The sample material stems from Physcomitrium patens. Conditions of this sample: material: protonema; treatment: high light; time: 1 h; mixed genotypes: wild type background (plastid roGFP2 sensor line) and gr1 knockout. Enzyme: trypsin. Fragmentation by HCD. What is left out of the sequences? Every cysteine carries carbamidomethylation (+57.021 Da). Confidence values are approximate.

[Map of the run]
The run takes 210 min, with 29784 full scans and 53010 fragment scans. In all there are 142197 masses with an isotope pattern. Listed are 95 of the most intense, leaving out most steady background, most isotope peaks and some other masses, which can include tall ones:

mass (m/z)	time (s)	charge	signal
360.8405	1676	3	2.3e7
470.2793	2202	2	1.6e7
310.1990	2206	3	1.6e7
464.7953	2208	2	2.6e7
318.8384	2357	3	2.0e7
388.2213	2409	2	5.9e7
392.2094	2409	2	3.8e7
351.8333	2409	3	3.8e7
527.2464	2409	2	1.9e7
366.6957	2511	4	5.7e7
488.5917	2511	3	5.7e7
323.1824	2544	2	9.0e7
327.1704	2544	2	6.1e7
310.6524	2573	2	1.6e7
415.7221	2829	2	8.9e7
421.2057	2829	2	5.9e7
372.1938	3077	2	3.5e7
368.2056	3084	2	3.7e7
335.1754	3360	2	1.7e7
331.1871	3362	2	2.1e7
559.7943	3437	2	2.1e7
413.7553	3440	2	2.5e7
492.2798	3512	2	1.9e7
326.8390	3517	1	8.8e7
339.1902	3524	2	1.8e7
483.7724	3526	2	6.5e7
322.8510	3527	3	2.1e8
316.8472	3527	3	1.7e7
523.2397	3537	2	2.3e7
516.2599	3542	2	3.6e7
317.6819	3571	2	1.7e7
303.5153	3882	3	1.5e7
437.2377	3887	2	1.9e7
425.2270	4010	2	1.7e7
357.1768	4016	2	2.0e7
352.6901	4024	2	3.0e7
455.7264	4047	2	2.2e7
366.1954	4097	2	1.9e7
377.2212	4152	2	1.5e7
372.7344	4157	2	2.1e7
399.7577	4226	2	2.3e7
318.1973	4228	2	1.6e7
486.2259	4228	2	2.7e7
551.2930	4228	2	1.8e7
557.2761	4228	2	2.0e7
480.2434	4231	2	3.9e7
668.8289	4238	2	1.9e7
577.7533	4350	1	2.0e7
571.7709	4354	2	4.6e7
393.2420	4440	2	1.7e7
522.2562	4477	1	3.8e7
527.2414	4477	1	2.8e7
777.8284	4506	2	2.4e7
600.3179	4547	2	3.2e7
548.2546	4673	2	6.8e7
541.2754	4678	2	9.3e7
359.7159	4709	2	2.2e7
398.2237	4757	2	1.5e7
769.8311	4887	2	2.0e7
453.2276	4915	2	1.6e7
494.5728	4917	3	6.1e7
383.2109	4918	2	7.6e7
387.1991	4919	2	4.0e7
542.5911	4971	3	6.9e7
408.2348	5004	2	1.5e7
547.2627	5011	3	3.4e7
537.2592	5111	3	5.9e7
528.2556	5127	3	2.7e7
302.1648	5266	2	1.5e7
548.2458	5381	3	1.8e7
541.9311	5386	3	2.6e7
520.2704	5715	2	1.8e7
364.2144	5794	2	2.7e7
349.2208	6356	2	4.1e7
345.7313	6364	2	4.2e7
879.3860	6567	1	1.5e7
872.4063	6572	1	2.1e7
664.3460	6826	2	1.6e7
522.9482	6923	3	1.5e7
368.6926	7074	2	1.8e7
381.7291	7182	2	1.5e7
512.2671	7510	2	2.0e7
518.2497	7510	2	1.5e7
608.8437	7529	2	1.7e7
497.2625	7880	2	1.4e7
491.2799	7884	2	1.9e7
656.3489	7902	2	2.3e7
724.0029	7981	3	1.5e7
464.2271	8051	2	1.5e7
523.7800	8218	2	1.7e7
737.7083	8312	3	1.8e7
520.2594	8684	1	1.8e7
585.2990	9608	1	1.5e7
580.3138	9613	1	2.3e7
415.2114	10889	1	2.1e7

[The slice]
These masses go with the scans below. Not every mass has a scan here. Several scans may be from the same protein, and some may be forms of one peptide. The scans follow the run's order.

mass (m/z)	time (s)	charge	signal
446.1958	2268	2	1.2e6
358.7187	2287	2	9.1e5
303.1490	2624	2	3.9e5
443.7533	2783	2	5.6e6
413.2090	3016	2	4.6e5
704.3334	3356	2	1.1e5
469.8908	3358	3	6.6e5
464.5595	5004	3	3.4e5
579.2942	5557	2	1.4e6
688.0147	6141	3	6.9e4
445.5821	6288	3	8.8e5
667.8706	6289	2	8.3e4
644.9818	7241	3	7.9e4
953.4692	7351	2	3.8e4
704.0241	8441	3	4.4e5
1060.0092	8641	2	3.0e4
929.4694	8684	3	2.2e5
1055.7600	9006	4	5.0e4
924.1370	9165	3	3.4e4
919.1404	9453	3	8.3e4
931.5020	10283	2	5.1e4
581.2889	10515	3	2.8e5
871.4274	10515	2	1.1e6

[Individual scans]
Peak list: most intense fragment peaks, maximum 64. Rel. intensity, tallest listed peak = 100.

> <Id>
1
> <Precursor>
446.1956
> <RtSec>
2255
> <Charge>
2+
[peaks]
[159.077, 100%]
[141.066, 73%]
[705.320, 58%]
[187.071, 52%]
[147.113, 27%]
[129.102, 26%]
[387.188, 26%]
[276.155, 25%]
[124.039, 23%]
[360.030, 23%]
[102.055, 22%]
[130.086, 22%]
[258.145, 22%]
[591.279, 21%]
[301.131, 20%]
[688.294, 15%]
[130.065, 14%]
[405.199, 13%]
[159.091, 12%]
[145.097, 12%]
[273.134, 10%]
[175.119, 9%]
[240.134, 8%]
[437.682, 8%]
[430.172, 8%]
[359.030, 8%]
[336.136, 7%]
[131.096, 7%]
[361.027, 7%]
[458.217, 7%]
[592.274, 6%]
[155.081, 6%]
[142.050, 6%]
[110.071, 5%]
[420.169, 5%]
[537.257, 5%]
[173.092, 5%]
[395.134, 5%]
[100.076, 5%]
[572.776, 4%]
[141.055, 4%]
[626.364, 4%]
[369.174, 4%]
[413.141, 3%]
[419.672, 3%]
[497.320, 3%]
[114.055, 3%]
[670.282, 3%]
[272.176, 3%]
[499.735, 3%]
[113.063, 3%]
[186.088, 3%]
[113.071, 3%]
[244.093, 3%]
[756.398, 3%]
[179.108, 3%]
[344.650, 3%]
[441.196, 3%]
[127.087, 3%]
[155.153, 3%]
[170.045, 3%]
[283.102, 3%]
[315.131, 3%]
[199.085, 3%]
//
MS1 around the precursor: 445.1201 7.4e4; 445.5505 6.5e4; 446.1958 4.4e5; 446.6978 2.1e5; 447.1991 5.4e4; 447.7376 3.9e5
Ions assigned: y1 (147.113), y2 (276.155), y3 (405.199), y4 (591.279), y5 (705.320), b2 (187.071), y1-H2O (129.102), y1-NH3 (130.086), y2-H2O (258.145), y3-H2O (387.188), y5-NH3 (688.294), y5-NH3^2+ (344.650), b3-H2O (283.102), a2 (159.077), precursor-NH3^2+ (437.682), int EN (244.093), int NW-CO (273.134), int NW (301.131), int ENW (430.172), imm. E (102.055), imm. W (159.091)
Rank 1: GENWEEK (prob. 90%)
Protein: Ferredoxin--NADP reductase, chloroplastic (LOC112286667, A9SX66)

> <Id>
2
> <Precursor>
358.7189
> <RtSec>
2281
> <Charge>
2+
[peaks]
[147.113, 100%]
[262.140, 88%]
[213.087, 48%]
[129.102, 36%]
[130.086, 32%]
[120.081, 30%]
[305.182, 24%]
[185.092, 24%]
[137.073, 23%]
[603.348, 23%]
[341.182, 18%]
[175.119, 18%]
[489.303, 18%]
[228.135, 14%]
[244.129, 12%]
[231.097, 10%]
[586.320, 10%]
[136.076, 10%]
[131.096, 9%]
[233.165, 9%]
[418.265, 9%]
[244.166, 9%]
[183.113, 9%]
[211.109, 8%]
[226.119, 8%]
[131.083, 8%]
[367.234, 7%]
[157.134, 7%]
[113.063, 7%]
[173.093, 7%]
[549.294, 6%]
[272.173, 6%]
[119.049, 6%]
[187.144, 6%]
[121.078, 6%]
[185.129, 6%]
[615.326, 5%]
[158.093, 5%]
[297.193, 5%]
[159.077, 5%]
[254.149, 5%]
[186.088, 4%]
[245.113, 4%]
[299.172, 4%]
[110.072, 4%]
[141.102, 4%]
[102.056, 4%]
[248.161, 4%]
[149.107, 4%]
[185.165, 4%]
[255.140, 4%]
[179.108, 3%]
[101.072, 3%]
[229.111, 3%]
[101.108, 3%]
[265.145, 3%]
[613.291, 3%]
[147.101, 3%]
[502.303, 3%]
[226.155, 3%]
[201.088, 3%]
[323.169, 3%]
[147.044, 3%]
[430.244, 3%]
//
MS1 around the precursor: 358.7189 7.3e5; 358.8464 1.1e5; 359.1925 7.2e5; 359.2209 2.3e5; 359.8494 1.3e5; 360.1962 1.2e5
Ions assigned: y1 (147.113), y2 (248.161), y3 (305.182), y4 (418.265), y5 (489.303), y6 (603.348), b2 (228.135), b3 (299.172), y1-H2O (129.102), y1-NH3 (130.086), y6-NH3 (586.320), b2-NH3 (211.109), imm. K (101.108)
Rank 1: LNAIGTK (prob. 99%)
Protein: Uncharacterized protein (LOC112277892, A9T3H9)

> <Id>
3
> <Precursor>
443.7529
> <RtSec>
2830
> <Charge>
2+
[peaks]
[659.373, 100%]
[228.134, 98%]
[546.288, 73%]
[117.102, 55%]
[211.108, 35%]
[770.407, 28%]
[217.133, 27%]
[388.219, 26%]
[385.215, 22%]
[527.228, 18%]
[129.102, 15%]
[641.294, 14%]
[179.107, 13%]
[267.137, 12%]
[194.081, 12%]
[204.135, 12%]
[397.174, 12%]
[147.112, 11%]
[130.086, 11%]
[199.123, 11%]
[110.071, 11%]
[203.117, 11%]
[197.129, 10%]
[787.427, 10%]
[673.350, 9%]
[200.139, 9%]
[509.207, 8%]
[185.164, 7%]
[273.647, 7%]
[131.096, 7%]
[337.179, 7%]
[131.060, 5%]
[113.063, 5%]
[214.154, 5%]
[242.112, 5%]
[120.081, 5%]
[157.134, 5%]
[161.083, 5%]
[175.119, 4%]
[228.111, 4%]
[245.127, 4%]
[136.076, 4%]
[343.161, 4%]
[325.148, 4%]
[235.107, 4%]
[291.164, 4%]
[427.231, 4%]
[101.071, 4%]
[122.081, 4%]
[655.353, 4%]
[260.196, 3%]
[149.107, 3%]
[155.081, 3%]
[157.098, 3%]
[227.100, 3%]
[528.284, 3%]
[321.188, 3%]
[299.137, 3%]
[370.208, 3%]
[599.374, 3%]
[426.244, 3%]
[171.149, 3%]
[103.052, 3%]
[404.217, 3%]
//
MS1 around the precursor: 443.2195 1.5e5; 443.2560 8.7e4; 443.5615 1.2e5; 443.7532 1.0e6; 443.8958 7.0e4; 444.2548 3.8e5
Ions assigned: y1 (147.112), y2 (204.135), y3 (291.164), y4 (388.219), y6 (546.288), y6^2+ (273.647), y7 (659.373), y8 (787.427), b2 (228.134), y1-H2O (129.102), y1-NH3 (130.086), y4-H2O (370.208), y5-H2O (427.231), y6-H2O (528.284), y7-H2O^2+ (321.188), y8-NH3 (770.407), y8-H2O^2+ (385.215), b2-NH3 (211.108), a2 (200.139), int GP (155.081), int GPS (242.112), int GPSG (299.137), int TGPS (343.161), imm. Q (101.071)
Rank 1: VQITGPSGK (prob. 99%)
Protein: Ferredoxin--NADP reductase, chloroplastic (LOC112286667, A9SX66)

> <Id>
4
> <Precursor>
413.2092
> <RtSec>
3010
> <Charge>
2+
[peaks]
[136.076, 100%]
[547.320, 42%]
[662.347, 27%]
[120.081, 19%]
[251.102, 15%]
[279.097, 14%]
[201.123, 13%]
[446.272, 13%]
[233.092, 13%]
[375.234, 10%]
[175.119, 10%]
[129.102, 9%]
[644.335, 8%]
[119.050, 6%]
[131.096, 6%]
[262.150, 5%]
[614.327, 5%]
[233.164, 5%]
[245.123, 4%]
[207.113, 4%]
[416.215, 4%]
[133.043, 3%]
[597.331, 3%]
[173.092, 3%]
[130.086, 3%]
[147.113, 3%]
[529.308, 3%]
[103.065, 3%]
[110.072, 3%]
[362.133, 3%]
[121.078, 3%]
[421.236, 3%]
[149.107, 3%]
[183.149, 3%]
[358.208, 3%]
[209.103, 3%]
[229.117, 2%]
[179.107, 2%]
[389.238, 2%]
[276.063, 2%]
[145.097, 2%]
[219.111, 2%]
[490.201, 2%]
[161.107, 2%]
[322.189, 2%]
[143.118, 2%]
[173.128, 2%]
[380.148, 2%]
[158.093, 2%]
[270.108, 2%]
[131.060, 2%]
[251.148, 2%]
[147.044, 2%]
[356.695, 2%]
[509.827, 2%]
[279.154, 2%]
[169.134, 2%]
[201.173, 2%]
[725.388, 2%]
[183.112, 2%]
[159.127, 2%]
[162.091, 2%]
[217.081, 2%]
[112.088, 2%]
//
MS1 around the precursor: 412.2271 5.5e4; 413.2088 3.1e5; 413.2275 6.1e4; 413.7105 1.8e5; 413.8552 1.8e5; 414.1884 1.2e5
Ions assigned: y1 (175.119), y2 (262.150), y3 (375.234), y4 (446.272), y5 (547.320), y6 (662.347), b2 (279.097), b3 (380.148), y1-NH3 (158.093), y2-NH3 (245.123), y3-NH3 (358.208), y5-H2O (529.308), y6-H2O (644.335), b3-H2O (362.133), a2 (251.102), int TA-CO (145.097), int TA (173.092), int LS-CO (173.128), int LS-H2O (183.112), int LS (201.123), int DT (217.081), imm. R-NH3 (112.088), imm. Y (136.076)
Rank 1: YDTALSR (prob. 99%)
Protein: Ferredoxin--NADP reductase, chloroplastic (LOC112286667, A9SX66)

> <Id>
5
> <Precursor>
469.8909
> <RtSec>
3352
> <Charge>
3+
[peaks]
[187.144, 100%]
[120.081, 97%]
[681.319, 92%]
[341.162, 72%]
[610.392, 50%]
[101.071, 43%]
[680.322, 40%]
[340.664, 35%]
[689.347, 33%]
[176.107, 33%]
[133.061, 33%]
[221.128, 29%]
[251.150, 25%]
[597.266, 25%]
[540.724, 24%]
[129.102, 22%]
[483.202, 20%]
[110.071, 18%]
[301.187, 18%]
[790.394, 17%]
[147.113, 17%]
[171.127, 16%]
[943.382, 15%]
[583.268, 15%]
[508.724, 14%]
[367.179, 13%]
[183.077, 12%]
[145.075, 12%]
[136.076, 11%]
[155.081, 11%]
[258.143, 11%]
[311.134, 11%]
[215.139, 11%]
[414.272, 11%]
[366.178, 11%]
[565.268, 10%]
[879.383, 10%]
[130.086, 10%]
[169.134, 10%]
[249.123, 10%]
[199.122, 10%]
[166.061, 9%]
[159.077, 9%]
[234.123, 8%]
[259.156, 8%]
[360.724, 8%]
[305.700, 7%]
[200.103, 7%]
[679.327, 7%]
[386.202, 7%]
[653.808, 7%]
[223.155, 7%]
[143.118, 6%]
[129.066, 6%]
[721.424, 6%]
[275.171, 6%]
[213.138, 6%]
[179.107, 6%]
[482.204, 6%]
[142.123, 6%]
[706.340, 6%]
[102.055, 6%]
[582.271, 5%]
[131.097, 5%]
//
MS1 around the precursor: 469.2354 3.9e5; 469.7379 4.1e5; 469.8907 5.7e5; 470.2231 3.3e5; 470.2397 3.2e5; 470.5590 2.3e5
Ions assigned: y1 (147.113), y2 (275.171), y5 (681.319), y5^2+ (341.162), y7 (943.382), y8^2+ (540.724), y9^2+ (597.266), y10^2+ (653.808), b2 (215.139), y1-H2O (129.102), y1-NH3 (130.086), y2-NH3 (258.143), y3-NH3 (386.202), y7-CH4SO (879.383), y8-CH4SO^2+ (508.724), y9-CH4SO^2+ (565.268), a2 (187.144), int LHD (366.178), imm. Q (101.071), imm. H (110.071), imm. Y (136.076)
Rank 1: TLLHDM(ox)YDQQK (prob. 99%)
Protein: Uncharacterized protein (LOC112277892, A9T3H9)

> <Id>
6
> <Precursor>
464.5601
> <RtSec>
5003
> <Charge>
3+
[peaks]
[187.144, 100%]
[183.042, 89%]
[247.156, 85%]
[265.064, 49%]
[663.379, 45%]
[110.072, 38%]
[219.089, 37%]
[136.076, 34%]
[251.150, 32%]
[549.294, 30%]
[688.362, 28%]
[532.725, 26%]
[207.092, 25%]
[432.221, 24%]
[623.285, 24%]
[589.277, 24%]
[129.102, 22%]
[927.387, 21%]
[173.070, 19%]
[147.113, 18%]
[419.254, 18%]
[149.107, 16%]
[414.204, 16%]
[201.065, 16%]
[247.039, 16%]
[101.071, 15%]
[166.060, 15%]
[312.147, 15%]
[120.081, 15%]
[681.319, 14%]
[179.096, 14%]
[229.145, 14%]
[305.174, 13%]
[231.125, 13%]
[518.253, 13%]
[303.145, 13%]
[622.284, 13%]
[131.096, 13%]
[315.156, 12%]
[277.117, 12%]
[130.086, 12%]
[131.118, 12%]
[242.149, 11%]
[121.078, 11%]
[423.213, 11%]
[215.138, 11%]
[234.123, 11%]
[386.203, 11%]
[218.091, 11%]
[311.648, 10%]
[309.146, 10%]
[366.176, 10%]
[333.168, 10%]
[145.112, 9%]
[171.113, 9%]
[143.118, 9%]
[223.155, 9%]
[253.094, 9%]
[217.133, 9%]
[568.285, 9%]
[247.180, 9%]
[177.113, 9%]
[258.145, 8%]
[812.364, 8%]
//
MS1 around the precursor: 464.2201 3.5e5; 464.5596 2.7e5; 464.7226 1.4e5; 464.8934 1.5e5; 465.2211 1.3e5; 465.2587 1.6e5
Against scan 5, this peptide measures about 15.99 Da lighter. The peaks in common include scan 5's b2, y1 and y5. Moved by the same mass, divided by the ion's charge: that scan's y7 to 927.387, y8^2+ to 532.725, y9^2+ to 589.277.
Ions assigned: y1 (147.113), y4 (518.253), y5 (681.319), y6 (812.364), y7 (927.387), y8^2+ (532.725), y9^2+ (589.277), b2 (215.138), b10^2+ (623.285), y1-H2O (129.102), y1-NH3 (130.086), y2-NH3 (258.145), y3-NH3 (386.203), a2 (187.144), int LHD (366.176), imm. Q (101.071), imm. H (110.072), imm. Y (136.076)
Rank 1: TLLHDMYDQQK (prob. 99%)
Protein: Uncharacterized protein (LOC112277892, A9T3H9)

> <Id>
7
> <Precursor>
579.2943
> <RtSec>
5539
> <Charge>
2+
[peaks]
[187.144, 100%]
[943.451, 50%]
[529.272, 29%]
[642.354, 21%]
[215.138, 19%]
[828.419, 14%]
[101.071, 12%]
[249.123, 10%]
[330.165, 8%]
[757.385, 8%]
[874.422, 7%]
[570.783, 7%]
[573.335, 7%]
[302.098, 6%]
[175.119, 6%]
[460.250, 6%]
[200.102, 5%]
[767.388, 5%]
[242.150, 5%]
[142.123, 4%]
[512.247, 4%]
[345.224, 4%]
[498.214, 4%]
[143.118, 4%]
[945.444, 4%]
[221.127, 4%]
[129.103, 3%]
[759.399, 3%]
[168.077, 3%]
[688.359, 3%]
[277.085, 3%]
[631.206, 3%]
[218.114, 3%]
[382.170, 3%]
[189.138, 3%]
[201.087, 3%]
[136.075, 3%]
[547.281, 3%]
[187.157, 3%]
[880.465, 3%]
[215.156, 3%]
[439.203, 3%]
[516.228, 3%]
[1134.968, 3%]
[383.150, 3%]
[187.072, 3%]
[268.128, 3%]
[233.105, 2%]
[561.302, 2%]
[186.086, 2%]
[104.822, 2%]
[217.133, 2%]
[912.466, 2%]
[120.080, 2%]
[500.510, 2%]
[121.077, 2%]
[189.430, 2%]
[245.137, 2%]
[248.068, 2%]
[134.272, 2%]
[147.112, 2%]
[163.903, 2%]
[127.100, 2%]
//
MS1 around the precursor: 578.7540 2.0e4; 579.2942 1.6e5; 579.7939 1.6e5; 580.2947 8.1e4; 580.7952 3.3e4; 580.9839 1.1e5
Ions assigned: y1 (175.119), y5 (529.272), y6 (642.354), y7 (757.385), y8 (828.419), y9 (943.451), b2 (215.138), b3 (330.165), b5 (516.228), y5-NH3 (512.247), b5-H2O (498.214), a2 (187.144), precursor-NH3^2+ (570.783), int DA (187.072), int AE (201.087), int DAD (302.098)
Rank 1: TIDADLPGAER (prob. 99%)
Protein: Uncharacterized protein (LOC112277892, A9T3H9)

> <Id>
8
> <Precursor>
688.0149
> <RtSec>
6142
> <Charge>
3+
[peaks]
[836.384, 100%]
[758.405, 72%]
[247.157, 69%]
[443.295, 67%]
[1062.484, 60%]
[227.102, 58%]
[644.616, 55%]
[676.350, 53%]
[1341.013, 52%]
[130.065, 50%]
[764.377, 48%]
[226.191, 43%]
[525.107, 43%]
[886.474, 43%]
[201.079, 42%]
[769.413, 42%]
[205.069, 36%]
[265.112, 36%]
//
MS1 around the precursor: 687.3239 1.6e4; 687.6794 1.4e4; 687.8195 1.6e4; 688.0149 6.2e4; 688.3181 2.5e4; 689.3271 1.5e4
Ions assigned: y4 (443.295), y7 (758.405), y8 (886.474), b5 (676.350), b6 (836.384), b8 (1062.484), int PE (227.102)
Rank 1: RAVYWCPELQAEDPAKK at M+1 (prob. 90%)
Protein: Ferredoxin--NADP reductase, chloroplastic (LOC112286667, A9SX66)

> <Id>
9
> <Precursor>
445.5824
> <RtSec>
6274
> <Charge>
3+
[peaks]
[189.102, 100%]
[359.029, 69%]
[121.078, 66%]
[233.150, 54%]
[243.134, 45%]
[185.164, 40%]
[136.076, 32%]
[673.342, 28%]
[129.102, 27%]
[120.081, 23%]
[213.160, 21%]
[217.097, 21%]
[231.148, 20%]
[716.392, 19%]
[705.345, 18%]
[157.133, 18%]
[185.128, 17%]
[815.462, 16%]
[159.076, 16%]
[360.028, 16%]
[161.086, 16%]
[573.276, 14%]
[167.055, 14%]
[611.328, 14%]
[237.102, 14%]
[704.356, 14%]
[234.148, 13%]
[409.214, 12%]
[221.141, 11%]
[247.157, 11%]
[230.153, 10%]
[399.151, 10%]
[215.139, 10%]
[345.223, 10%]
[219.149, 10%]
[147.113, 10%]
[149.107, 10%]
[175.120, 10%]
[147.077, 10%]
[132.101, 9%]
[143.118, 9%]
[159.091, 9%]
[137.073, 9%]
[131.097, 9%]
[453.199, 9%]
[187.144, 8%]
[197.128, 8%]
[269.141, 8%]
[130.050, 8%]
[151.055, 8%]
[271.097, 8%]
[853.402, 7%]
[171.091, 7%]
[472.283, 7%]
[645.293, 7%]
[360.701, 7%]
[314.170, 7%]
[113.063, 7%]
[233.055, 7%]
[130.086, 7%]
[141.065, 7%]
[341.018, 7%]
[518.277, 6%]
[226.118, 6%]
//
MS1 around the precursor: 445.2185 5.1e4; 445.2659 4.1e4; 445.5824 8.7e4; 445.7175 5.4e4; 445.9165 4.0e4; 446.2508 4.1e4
Ions assigned: y1 (175.120), y3 (345.223), y6 (716.392), y7 (815.462), y8^2+ (472.283), y10^2+ (611.328), imm. Y (136.076)
Rank 1: IYDKVEELGIR (prob. 90%)
Protein: Uncharacterized protein (LOC112277892, A9T3H9)

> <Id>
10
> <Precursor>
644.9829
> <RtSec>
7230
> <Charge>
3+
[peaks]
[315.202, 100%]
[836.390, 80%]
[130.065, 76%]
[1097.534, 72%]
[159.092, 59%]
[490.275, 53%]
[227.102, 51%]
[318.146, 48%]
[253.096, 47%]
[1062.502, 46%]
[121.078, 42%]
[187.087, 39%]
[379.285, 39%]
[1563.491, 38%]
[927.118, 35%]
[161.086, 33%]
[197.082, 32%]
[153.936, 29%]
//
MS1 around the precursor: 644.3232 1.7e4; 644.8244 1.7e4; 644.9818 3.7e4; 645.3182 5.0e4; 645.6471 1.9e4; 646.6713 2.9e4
Ions assigned: y3 (315.202), y10 (1097.534), b4 (490.275), b6 (836.390), b8 (1062.502), int PE (227.102), imm. W (159.092)
Rank 1: RAVYWCPELQAEDPAK (prob. 65%)
Protein: Ferredoxin--NADP reductase, chloroplastic (LOC112286667, A9SX66), if the peptide is right

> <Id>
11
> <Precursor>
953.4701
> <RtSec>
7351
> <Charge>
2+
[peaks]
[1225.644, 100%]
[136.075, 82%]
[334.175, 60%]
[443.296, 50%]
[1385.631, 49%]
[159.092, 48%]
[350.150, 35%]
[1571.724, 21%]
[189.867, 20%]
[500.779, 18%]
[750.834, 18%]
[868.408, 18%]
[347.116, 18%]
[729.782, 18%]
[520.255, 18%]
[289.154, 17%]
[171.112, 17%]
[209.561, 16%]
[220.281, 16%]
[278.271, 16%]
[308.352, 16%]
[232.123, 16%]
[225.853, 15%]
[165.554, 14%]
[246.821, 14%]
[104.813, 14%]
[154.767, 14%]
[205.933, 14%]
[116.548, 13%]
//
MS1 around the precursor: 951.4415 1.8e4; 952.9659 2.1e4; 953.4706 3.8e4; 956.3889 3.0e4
Ions assigned: y4 (443.296), y11 (1225.644), b2 (171.112), b3 (334.175), b4 (520.255), int WC (347.116), int YW (350.150), imm. Y (136.075), imm. W (159.092)
Rank 1: AVYWCPELQAEDPAKK at M+1 (prob. 90%)
Protein: Ferredoxin--NADP reductase, chloroplastic (LOC112286667, A9SX66)

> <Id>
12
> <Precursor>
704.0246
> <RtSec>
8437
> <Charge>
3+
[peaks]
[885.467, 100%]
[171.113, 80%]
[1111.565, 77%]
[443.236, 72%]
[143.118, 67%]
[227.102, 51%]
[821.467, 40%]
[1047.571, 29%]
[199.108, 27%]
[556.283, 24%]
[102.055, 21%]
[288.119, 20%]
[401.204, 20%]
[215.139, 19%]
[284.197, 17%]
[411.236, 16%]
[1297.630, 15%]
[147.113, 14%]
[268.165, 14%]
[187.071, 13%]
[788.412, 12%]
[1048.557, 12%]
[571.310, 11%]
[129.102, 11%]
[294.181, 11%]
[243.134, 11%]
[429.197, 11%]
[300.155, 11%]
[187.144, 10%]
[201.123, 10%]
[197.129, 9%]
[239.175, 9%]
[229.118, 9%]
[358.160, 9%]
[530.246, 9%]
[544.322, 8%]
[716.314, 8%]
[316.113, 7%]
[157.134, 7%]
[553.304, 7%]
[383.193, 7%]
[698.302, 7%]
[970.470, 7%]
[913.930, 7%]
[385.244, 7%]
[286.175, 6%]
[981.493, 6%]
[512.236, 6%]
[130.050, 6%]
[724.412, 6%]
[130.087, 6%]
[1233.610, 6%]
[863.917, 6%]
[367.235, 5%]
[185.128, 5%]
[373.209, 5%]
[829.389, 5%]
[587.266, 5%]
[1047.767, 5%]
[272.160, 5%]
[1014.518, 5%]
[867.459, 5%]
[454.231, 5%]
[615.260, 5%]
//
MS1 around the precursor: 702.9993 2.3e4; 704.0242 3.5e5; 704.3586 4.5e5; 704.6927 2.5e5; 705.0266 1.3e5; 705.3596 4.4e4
Ions assigned: y1 (147.113), y2 (294.181), y4 (544.322), y6 (788.412), y7 (885.467), y7^2+ (443.236), y8 (1014.518), y9 (1111.565), y9^2+ (556.283), y11 (1297.630), y16^2+ (913.930), y17^2+ (970.470), b2 (171.113), b3 (284.197), b4 (385.244), b6 (571.310), y1-H2O (129.102), y1-NH3 (130.087), y6-CH4SO (724.412), y7-CH4SO (821.467), y7-CH4SO^2+ (411.236), b4-H2O (367.235), b6-H2O (553.304), b10-H2O (981.493), a2 (143.118), int AL-CO (157.134), int AL (185.128), int AD (187.071), int LT-CO (187.144), int LT-H2O (197.129), int EP-CO (199.108), int DL-CO (201.123), int LT (215.139), int EP (227.102), int DL (229.118), int LE (243.134), int ALT-H2O (268.165), int ALT (286.175), int TAD (288.119), int ADL (300.155), int EGE (316.113), int DLE (358.160), int LTAD (401.204), int ADLE (429.197), imm. E (102.055)
Rank 1: VALTADLEGEPEPPM(ox)HLFK (prob. 99%)
Protein: Ferredoxin--NADP reductase, chloroplastic (LOC112286667, A9SX66)

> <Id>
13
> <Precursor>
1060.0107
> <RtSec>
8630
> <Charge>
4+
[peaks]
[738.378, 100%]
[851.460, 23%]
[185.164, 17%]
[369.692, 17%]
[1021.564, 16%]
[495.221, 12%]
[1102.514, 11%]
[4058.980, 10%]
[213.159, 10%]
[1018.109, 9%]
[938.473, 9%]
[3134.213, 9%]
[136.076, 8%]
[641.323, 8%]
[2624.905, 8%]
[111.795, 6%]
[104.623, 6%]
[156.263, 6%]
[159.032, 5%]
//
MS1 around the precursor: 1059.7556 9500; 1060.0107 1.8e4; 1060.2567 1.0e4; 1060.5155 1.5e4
Ions assigned: y6 (641.323), y7 (738.378), y7^2+ (369.692), y8 (851.460), y10 (1021.564), b2 (213.159), b21^2+ (1102.514), a2 (185.164), int PPGEN (495.221), imm. Y (136.076)
Rank 1: IVGPNATGETCHIVIDHGGQM(ox)PYWEGQSYGIIPPGENPK at M+2 (prob. 60%)
Protein: Ferredoxin--NADP reductase, chloroplastic (LOC112286667, A9SX66), if the peptide is right

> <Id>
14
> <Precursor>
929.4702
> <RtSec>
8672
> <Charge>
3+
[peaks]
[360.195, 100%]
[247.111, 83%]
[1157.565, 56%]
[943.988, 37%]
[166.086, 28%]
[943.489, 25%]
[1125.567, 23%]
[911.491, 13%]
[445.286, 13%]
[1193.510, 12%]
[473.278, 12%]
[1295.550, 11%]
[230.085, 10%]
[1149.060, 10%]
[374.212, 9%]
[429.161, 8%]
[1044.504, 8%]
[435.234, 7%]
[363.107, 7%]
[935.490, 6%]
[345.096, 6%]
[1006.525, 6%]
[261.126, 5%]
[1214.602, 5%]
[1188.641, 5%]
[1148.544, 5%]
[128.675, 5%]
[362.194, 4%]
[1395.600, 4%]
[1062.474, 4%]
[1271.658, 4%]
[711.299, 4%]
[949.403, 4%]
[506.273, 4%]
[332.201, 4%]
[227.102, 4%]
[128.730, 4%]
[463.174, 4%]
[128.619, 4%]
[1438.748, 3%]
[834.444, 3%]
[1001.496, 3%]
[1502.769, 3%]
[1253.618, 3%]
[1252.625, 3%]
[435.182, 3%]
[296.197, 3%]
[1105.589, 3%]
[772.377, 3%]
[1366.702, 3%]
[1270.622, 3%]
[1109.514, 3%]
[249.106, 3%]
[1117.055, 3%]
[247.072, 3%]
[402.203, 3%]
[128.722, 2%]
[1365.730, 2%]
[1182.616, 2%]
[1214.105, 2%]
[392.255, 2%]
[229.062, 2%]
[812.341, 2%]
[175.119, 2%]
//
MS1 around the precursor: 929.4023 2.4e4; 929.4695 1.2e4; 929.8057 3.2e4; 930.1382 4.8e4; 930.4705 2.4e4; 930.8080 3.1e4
Ions assigned: y1 (175.119), y3 (435.234), y4 (506.273), y8 (834.444), y9 (935.490), y10 (1006.525), y11 (1105.589), y12 (1252.625), y13 (1365.730), y14 (1502.769), y18^2+ (943.489), y20^2+ (1044.504), y22^2+ (1157.565), y23^2+ (1214.105), y24^2+ (1270.622), b2 (247.111), b3 (360.195), b4 (473.278), y12-CH4SO (1188.641), y22-H2O^2+ (1148.544), y22-NH3^2+ (1149.060), b3-CH4SO (296.197), a3 (332.201), a4 (445.286), int PE (227.102), int M(ox)L (261.126), int M(ox)LL (374.212), int PESD (429.161), y18^2+ 13C (943.988), y23^2+ 13C (1214.602), y12 13C (1253.618)
Rank 1: VM(ox)LLPESDPNATHIM(ox)VATGTGIAPYR (prob. 99%)
Protein: Ferredoxin--NADP reductase, chloroplastic (LOC112286667, A9SX66)

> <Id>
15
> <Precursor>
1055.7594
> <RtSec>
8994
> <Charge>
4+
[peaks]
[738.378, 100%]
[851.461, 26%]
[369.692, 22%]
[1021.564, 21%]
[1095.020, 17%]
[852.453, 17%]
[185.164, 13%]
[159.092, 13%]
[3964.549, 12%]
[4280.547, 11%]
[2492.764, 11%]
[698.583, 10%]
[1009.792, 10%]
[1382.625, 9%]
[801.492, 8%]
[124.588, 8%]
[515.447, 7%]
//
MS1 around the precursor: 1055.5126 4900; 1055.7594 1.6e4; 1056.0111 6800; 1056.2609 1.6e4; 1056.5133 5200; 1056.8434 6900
Ions assigned: y7 (738.378), y7^2+ (369.692), y8 (851.461), y10 (1021.564), b25^2+ (1382.625), a2 (185.164), imm. W (159.092)
Rank 1: IVGPN(deam)ATGETCHIVIDHGGQMPYWEGQSYGIIPPGENPK (prob. 30%) or IVGPNATGETCHIVIDHGGQMPYWEGQSYGIIPPGENPK at M+1 (prob. 20%) or IVGPNATGETCHIVIDHGGQ(deam)MPYWEGQSYGIIPPGENPK (prob. 5%)
Either deamidation, or the instrument picked a heavier isotope.
Protein: Ferredoxin--NADP reductase, chloroplastic (LOC112286667, A9SX66), if the peptide is right

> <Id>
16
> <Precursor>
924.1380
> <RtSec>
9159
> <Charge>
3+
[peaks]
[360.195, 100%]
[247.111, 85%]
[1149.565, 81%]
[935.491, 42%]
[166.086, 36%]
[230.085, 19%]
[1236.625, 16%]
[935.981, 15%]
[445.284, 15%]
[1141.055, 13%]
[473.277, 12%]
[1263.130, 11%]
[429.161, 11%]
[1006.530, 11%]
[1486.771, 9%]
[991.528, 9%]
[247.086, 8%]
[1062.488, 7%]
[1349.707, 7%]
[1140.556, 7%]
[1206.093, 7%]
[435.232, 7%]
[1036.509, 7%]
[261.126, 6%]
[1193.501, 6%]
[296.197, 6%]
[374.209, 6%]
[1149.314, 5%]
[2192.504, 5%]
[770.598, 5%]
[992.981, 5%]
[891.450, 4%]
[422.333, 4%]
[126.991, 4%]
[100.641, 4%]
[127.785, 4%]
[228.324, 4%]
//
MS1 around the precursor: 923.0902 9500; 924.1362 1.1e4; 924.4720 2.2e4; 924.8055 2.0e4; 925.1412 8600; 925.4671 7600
Compared with scan 14, the neutral mass is about 16.00 Da lighter. The peaks in common include that scan's b2, b3, b4, y3, y9 and y10. Moved by the same mass, divided by the ion's charge: scan 14's y12 to 1236.625, y13 to 1349.707, y14 to 1486.771, y20^2+ to 1036.509, y22^2+ to 1149.565.
Ions assigned: y3 (435.232), y9 (935.491), y10 (1006.530), y12 (1236.625), y13 (1349.707), y14 (1486.771), y19^2+ (992.981), y20^2+ (1036.509), y22^2+ (1149.565), y23^2+ (1206.093), b2 (247.111), b3 (360.195), b4 (473.277), y22-H2O^2+ (1140.556), y22-NH3^2+ (1141.055), b3-CH4SO (296.197), a4 (445.284), int M(ox)L (261.126), int M(ox)LL (374.209), int PESD (429.161)
Rank 1: VM(ox)LLPESDPNATHIMVATGTGIAPYR (prob. 90%)
Protein: Ferredoxin--NADP reductase, chloroplastic (LOC112286667, A9SX66)

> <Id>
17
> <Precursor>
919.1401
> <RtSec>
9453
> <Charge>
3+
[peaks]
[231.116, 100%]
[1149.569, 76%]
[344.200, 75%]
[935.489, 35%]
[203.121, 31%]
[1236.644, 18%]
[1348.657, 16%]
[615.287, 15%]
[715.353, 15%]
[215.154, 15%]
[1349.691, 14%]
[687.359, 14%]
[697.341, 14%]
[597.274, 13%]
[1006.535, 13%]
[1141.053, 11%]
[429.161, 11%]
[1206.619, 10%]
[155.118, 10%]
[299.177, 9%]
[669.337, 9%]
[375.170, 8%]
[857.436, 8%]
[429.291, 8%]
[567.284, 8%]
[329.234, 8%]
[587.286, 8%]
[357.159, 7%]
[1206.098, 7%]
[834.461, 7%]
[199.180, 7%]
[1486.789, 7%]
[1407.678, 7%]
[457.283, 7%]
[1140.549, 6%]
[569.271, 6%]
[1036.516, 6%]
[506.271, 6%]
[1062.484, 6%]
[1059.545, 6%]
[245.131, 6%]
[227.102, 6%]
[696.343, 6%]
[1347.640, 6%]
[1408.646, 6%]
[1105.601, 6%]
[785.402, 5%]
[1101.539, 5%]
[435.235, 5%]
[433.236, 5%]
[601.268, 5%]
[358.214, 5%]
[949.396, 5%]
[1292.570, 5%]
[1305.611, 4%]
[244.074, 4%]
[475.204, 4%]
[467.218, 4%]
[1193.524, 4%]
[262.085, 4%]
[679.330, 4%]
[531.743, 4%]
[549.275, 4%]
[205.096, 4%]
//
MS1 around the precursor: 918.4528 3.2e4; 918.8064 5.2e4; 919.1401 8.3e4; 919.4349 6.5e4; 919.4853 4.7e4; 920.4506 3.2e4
Ions assigned: y3 (435.235), y4 (506.271), y8 (834.461), y9 (935.489), y10 (1006.535), y11 (1105.601), y12 (1236.644), y14 (1486.789), y20^2+ (1036.516), y22^2+ (1149.569), y23^2+ (1206.098), b2 (231.116), b3 (344.200), b4 (457.283), y4-NH3^2+ (245.131), y15-H2O^2+ (785.402), y22-H2O^2+ (1140.549), y22-NH3^2+ (1141.053), a2 (203.121), a4 (429.291), int PE (227.102), int MLL (358.214), int PESD (429.161)
Rank 1: VMLLPESDPNATHIMVATGTGIAPYR at M+1 (prob. 90%)
Protein: Ferredoxin--NADP reductase, chloroplastic (LOC112286667, A9SX66)

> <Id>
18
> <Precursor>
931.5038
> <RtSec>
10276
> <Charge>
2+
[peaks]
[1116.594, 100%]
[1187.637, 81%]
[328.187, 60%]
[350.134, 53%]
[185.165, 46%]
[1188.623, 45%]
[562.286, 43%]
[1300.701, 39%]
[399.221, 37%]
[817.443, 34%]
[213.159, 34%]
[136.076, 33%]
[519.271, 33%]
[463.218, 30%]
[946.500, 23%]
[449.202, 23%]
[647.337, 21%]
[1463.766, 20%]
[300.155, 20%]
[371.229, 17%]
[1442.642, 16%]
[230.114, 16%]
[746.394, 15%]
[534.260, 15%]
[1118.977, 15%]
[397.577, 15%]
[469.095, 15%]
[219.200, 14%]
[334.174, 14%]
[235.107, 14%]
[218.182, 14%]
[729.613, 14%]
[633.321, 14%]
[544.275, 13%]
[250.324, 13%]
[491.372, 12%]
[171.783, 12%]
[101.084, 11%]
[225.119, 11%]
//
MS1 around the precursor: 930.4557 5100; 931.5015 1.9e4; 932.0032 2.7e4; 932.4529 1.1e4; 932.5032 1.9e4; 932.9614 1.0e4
Ions assigned: y5 (519.271), y6 (647.337), y8 (817.443), y9 (946.500), y12 (1187.637), y13 (1300.701), y14 (1463.766), b2 (213.159), b3 (328.187), b4 (399.221), b5 (562.286), b7 (746.394), b11 (1116.594), b5-H2O (544.275), a2 (185.165), a4 (371.229), int AY (235.107), int IDA (300.155), int DAY (350.134), int IDAY (463.218), imm. Y (136.076)
Rank 1: VIDAYIAGLEAVQGDLSK (prob. 99%)
Protein: Uncharacterized protein (LOC112277892, A9T3H9)

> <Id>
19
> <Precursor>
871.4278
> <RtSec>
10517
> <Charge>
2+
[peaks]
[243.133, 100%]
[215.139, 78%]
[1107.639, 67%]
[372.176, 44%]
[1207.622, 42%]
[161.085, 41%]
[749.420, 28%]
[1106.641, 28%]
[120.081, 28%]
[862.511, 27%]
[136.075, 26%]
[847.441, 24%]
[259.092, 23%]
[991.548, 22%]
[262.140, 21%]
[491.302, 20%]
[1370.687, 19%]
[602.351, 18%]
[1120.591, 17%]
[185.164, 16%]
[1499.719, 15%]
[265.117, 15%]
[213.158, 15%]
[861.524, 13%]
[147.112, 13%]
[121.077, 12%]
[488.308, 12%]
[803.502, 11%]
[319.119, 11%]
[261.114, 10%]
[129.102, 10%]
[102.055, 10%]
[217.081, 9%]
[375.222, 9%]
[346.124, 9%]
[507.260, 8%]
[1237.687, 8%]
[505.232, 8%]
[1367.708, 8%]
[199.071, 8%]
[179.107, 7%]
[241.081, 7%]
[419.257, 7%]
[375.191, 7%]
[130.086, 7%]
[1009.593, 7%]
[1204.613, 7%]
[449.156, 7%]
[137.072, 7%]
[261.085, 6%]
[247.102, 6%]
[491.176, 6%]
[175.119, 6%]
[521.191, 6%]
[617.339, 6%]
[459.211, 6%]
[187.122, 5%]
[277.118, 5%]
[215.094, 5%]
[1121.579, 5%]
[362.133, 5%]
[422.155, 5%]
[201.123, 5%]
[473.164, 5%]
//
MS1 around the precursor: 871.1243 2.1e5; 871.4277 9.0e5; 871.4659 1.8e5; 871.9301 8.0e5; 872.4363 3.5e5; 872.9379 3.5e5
Ions assigned: y1 (147.112), y2 (262.140), y3 (375.222), y4 (488.308), y5 (602.351), y6 (749.420), y7 (862.511), y8 (991.548), y9 (1120.591), y10 (1207.622), y11 (1370.687), y12 (1499.719), b2 (243.133), b3 (372.176), y1-H2O (129.102), y1-NH3 (130.086), a2 (215.139), int SE-H2O (199.071), int SE (217.081), int EE-H2O (241.081), int EE (259.092), int SEE (346.124), int EEY (422.155), int SEEL (459.211), imm. E (102.055), imm. F (120.081), imm. Y (136.075)
Rank 1: IEEYSEELFNLLDK (prob. 99%)
Protein: Ferredoxin--NADP reductase, chloroplastic (LOC112286667, A9SX66)

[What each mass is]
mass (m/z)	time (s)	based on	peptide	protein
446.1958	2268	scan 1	GENWEEK	Ferredoxin--NADP reductase, chloroplastic (A9SX66)
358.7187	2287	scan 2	LNAIGTK	Uncharacterized protein (A9T3H9)
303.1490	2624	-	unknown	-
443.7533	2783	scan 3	VQITGPSGK	Ferredoxin--NADP reductase, chloroplastic (A9SX66)
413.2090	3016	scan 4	YDTALSR	Ferredoxin--NADP reductase, chloroplastic (A9SX66)
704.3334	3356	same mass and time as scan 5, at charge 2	TLLHDM(ox)YDQQK	Uncharacterized protein (A9T3H9)
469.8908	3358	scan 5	TLLHDM(ox)YDQQK	Uncharacterized protein (A9T3H9)
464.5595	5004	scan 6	TLLHDMYDQQK	Uncharacterized protein (A9T3H9)
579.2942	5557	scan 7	TIDADLPGAER	Uncharacterized protein (A9T3H9)
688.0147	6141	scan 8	RAVYWCPELQAEDPAKK at M+1	Ferredoxin--NADP reductase, chloroplastic (A9SX66)
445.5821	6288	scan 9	IYDKVEELGIR	Uncharacterized protein (A9T3H9)
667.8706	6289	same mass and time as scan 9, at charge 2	IYDKVEELGIR	Uncharacterized protein (A9T3H9)
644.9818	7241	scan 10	RAVYWCPELQAEDPAK (uncertain)	Ferredoxin--NADP reductase, chloroplastic (A9SX66), if the peptide is right
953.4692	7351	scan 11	AVYWCPELQAEDPAKK at M+1	Ferredoxin--NADP reductase, chloroplastic (A9SX66)
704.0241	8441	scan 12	VALTADLEGEPEPPM(ox)HLFK	Ferredoxin--NADP reductase, chloroplastic (A9SX66)
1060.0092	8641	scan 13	IVGPNATGETCHIVIDHGGQM(ox)PYWEGQSYGIIPPGENPK at M+2 (uncertain)	Ferredoxin--NADP reductase, chloroplastic (A9SX66), if the peptide is right
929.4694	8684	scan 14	VM(ox)LLPESDPNATHIM(ox)VATGTGIAPYR	Ferredoxin--NADP reductase, chloroplastic (A9SX66)
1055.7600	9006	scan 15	IVGPN(deam)ATGETCHIVIDHGGQMPYWEGQSYGIIPPGENPK (only a guess)	Ferredoxin--NADP reductase, chloroplastic (A9SX66), if the peptide is right
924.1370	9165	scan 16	VM(ox)LLPESDPNATHIMVATGTGIAPYR	Ferredoxin--NADP reductase, chloroplastic (A9SX66)
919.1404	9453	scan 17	VMLLPESDPNATHIMVATGTGIAPYR at M+1	Ferredoxin--NADP reductase, chloroplastic (A9SX66)
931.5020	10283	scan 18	VIDAYIAGLEAVQGDLSK	Uncharacterized protein (A9T3H9)
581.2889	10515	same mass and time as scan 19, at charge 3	IEEYSEELFNLLDK	Ferredoxin--NADP reductase, chloroplastic (A9SX66)
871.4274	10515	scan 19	IEEYSEELFNLLDK	Ferredoxin--NADP reductase, chloroplastic (A9SX66)

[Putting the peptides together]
- Scans 1, 3, 4, 8, 11, 12, 14, 16, 17 and 19: 8 peptides of Ferredoxin--NADP reductase, chloroplastic (LOC112286667, A9SX66). These scans cover residues 73-91, 177-193, 209-243, 294-300, 316-329 and 357-363 of its 378 residues. Scans 10, 13 and 15 may belong here too.
- Scans 2, 5, 6, 7, 9 and 18: 5 peptides of Uncharacterized protein (LOC112277892, A9T3H9). These scans cover residues 77-87, 246-263, 283-289 and 379-400 of its 438 residues.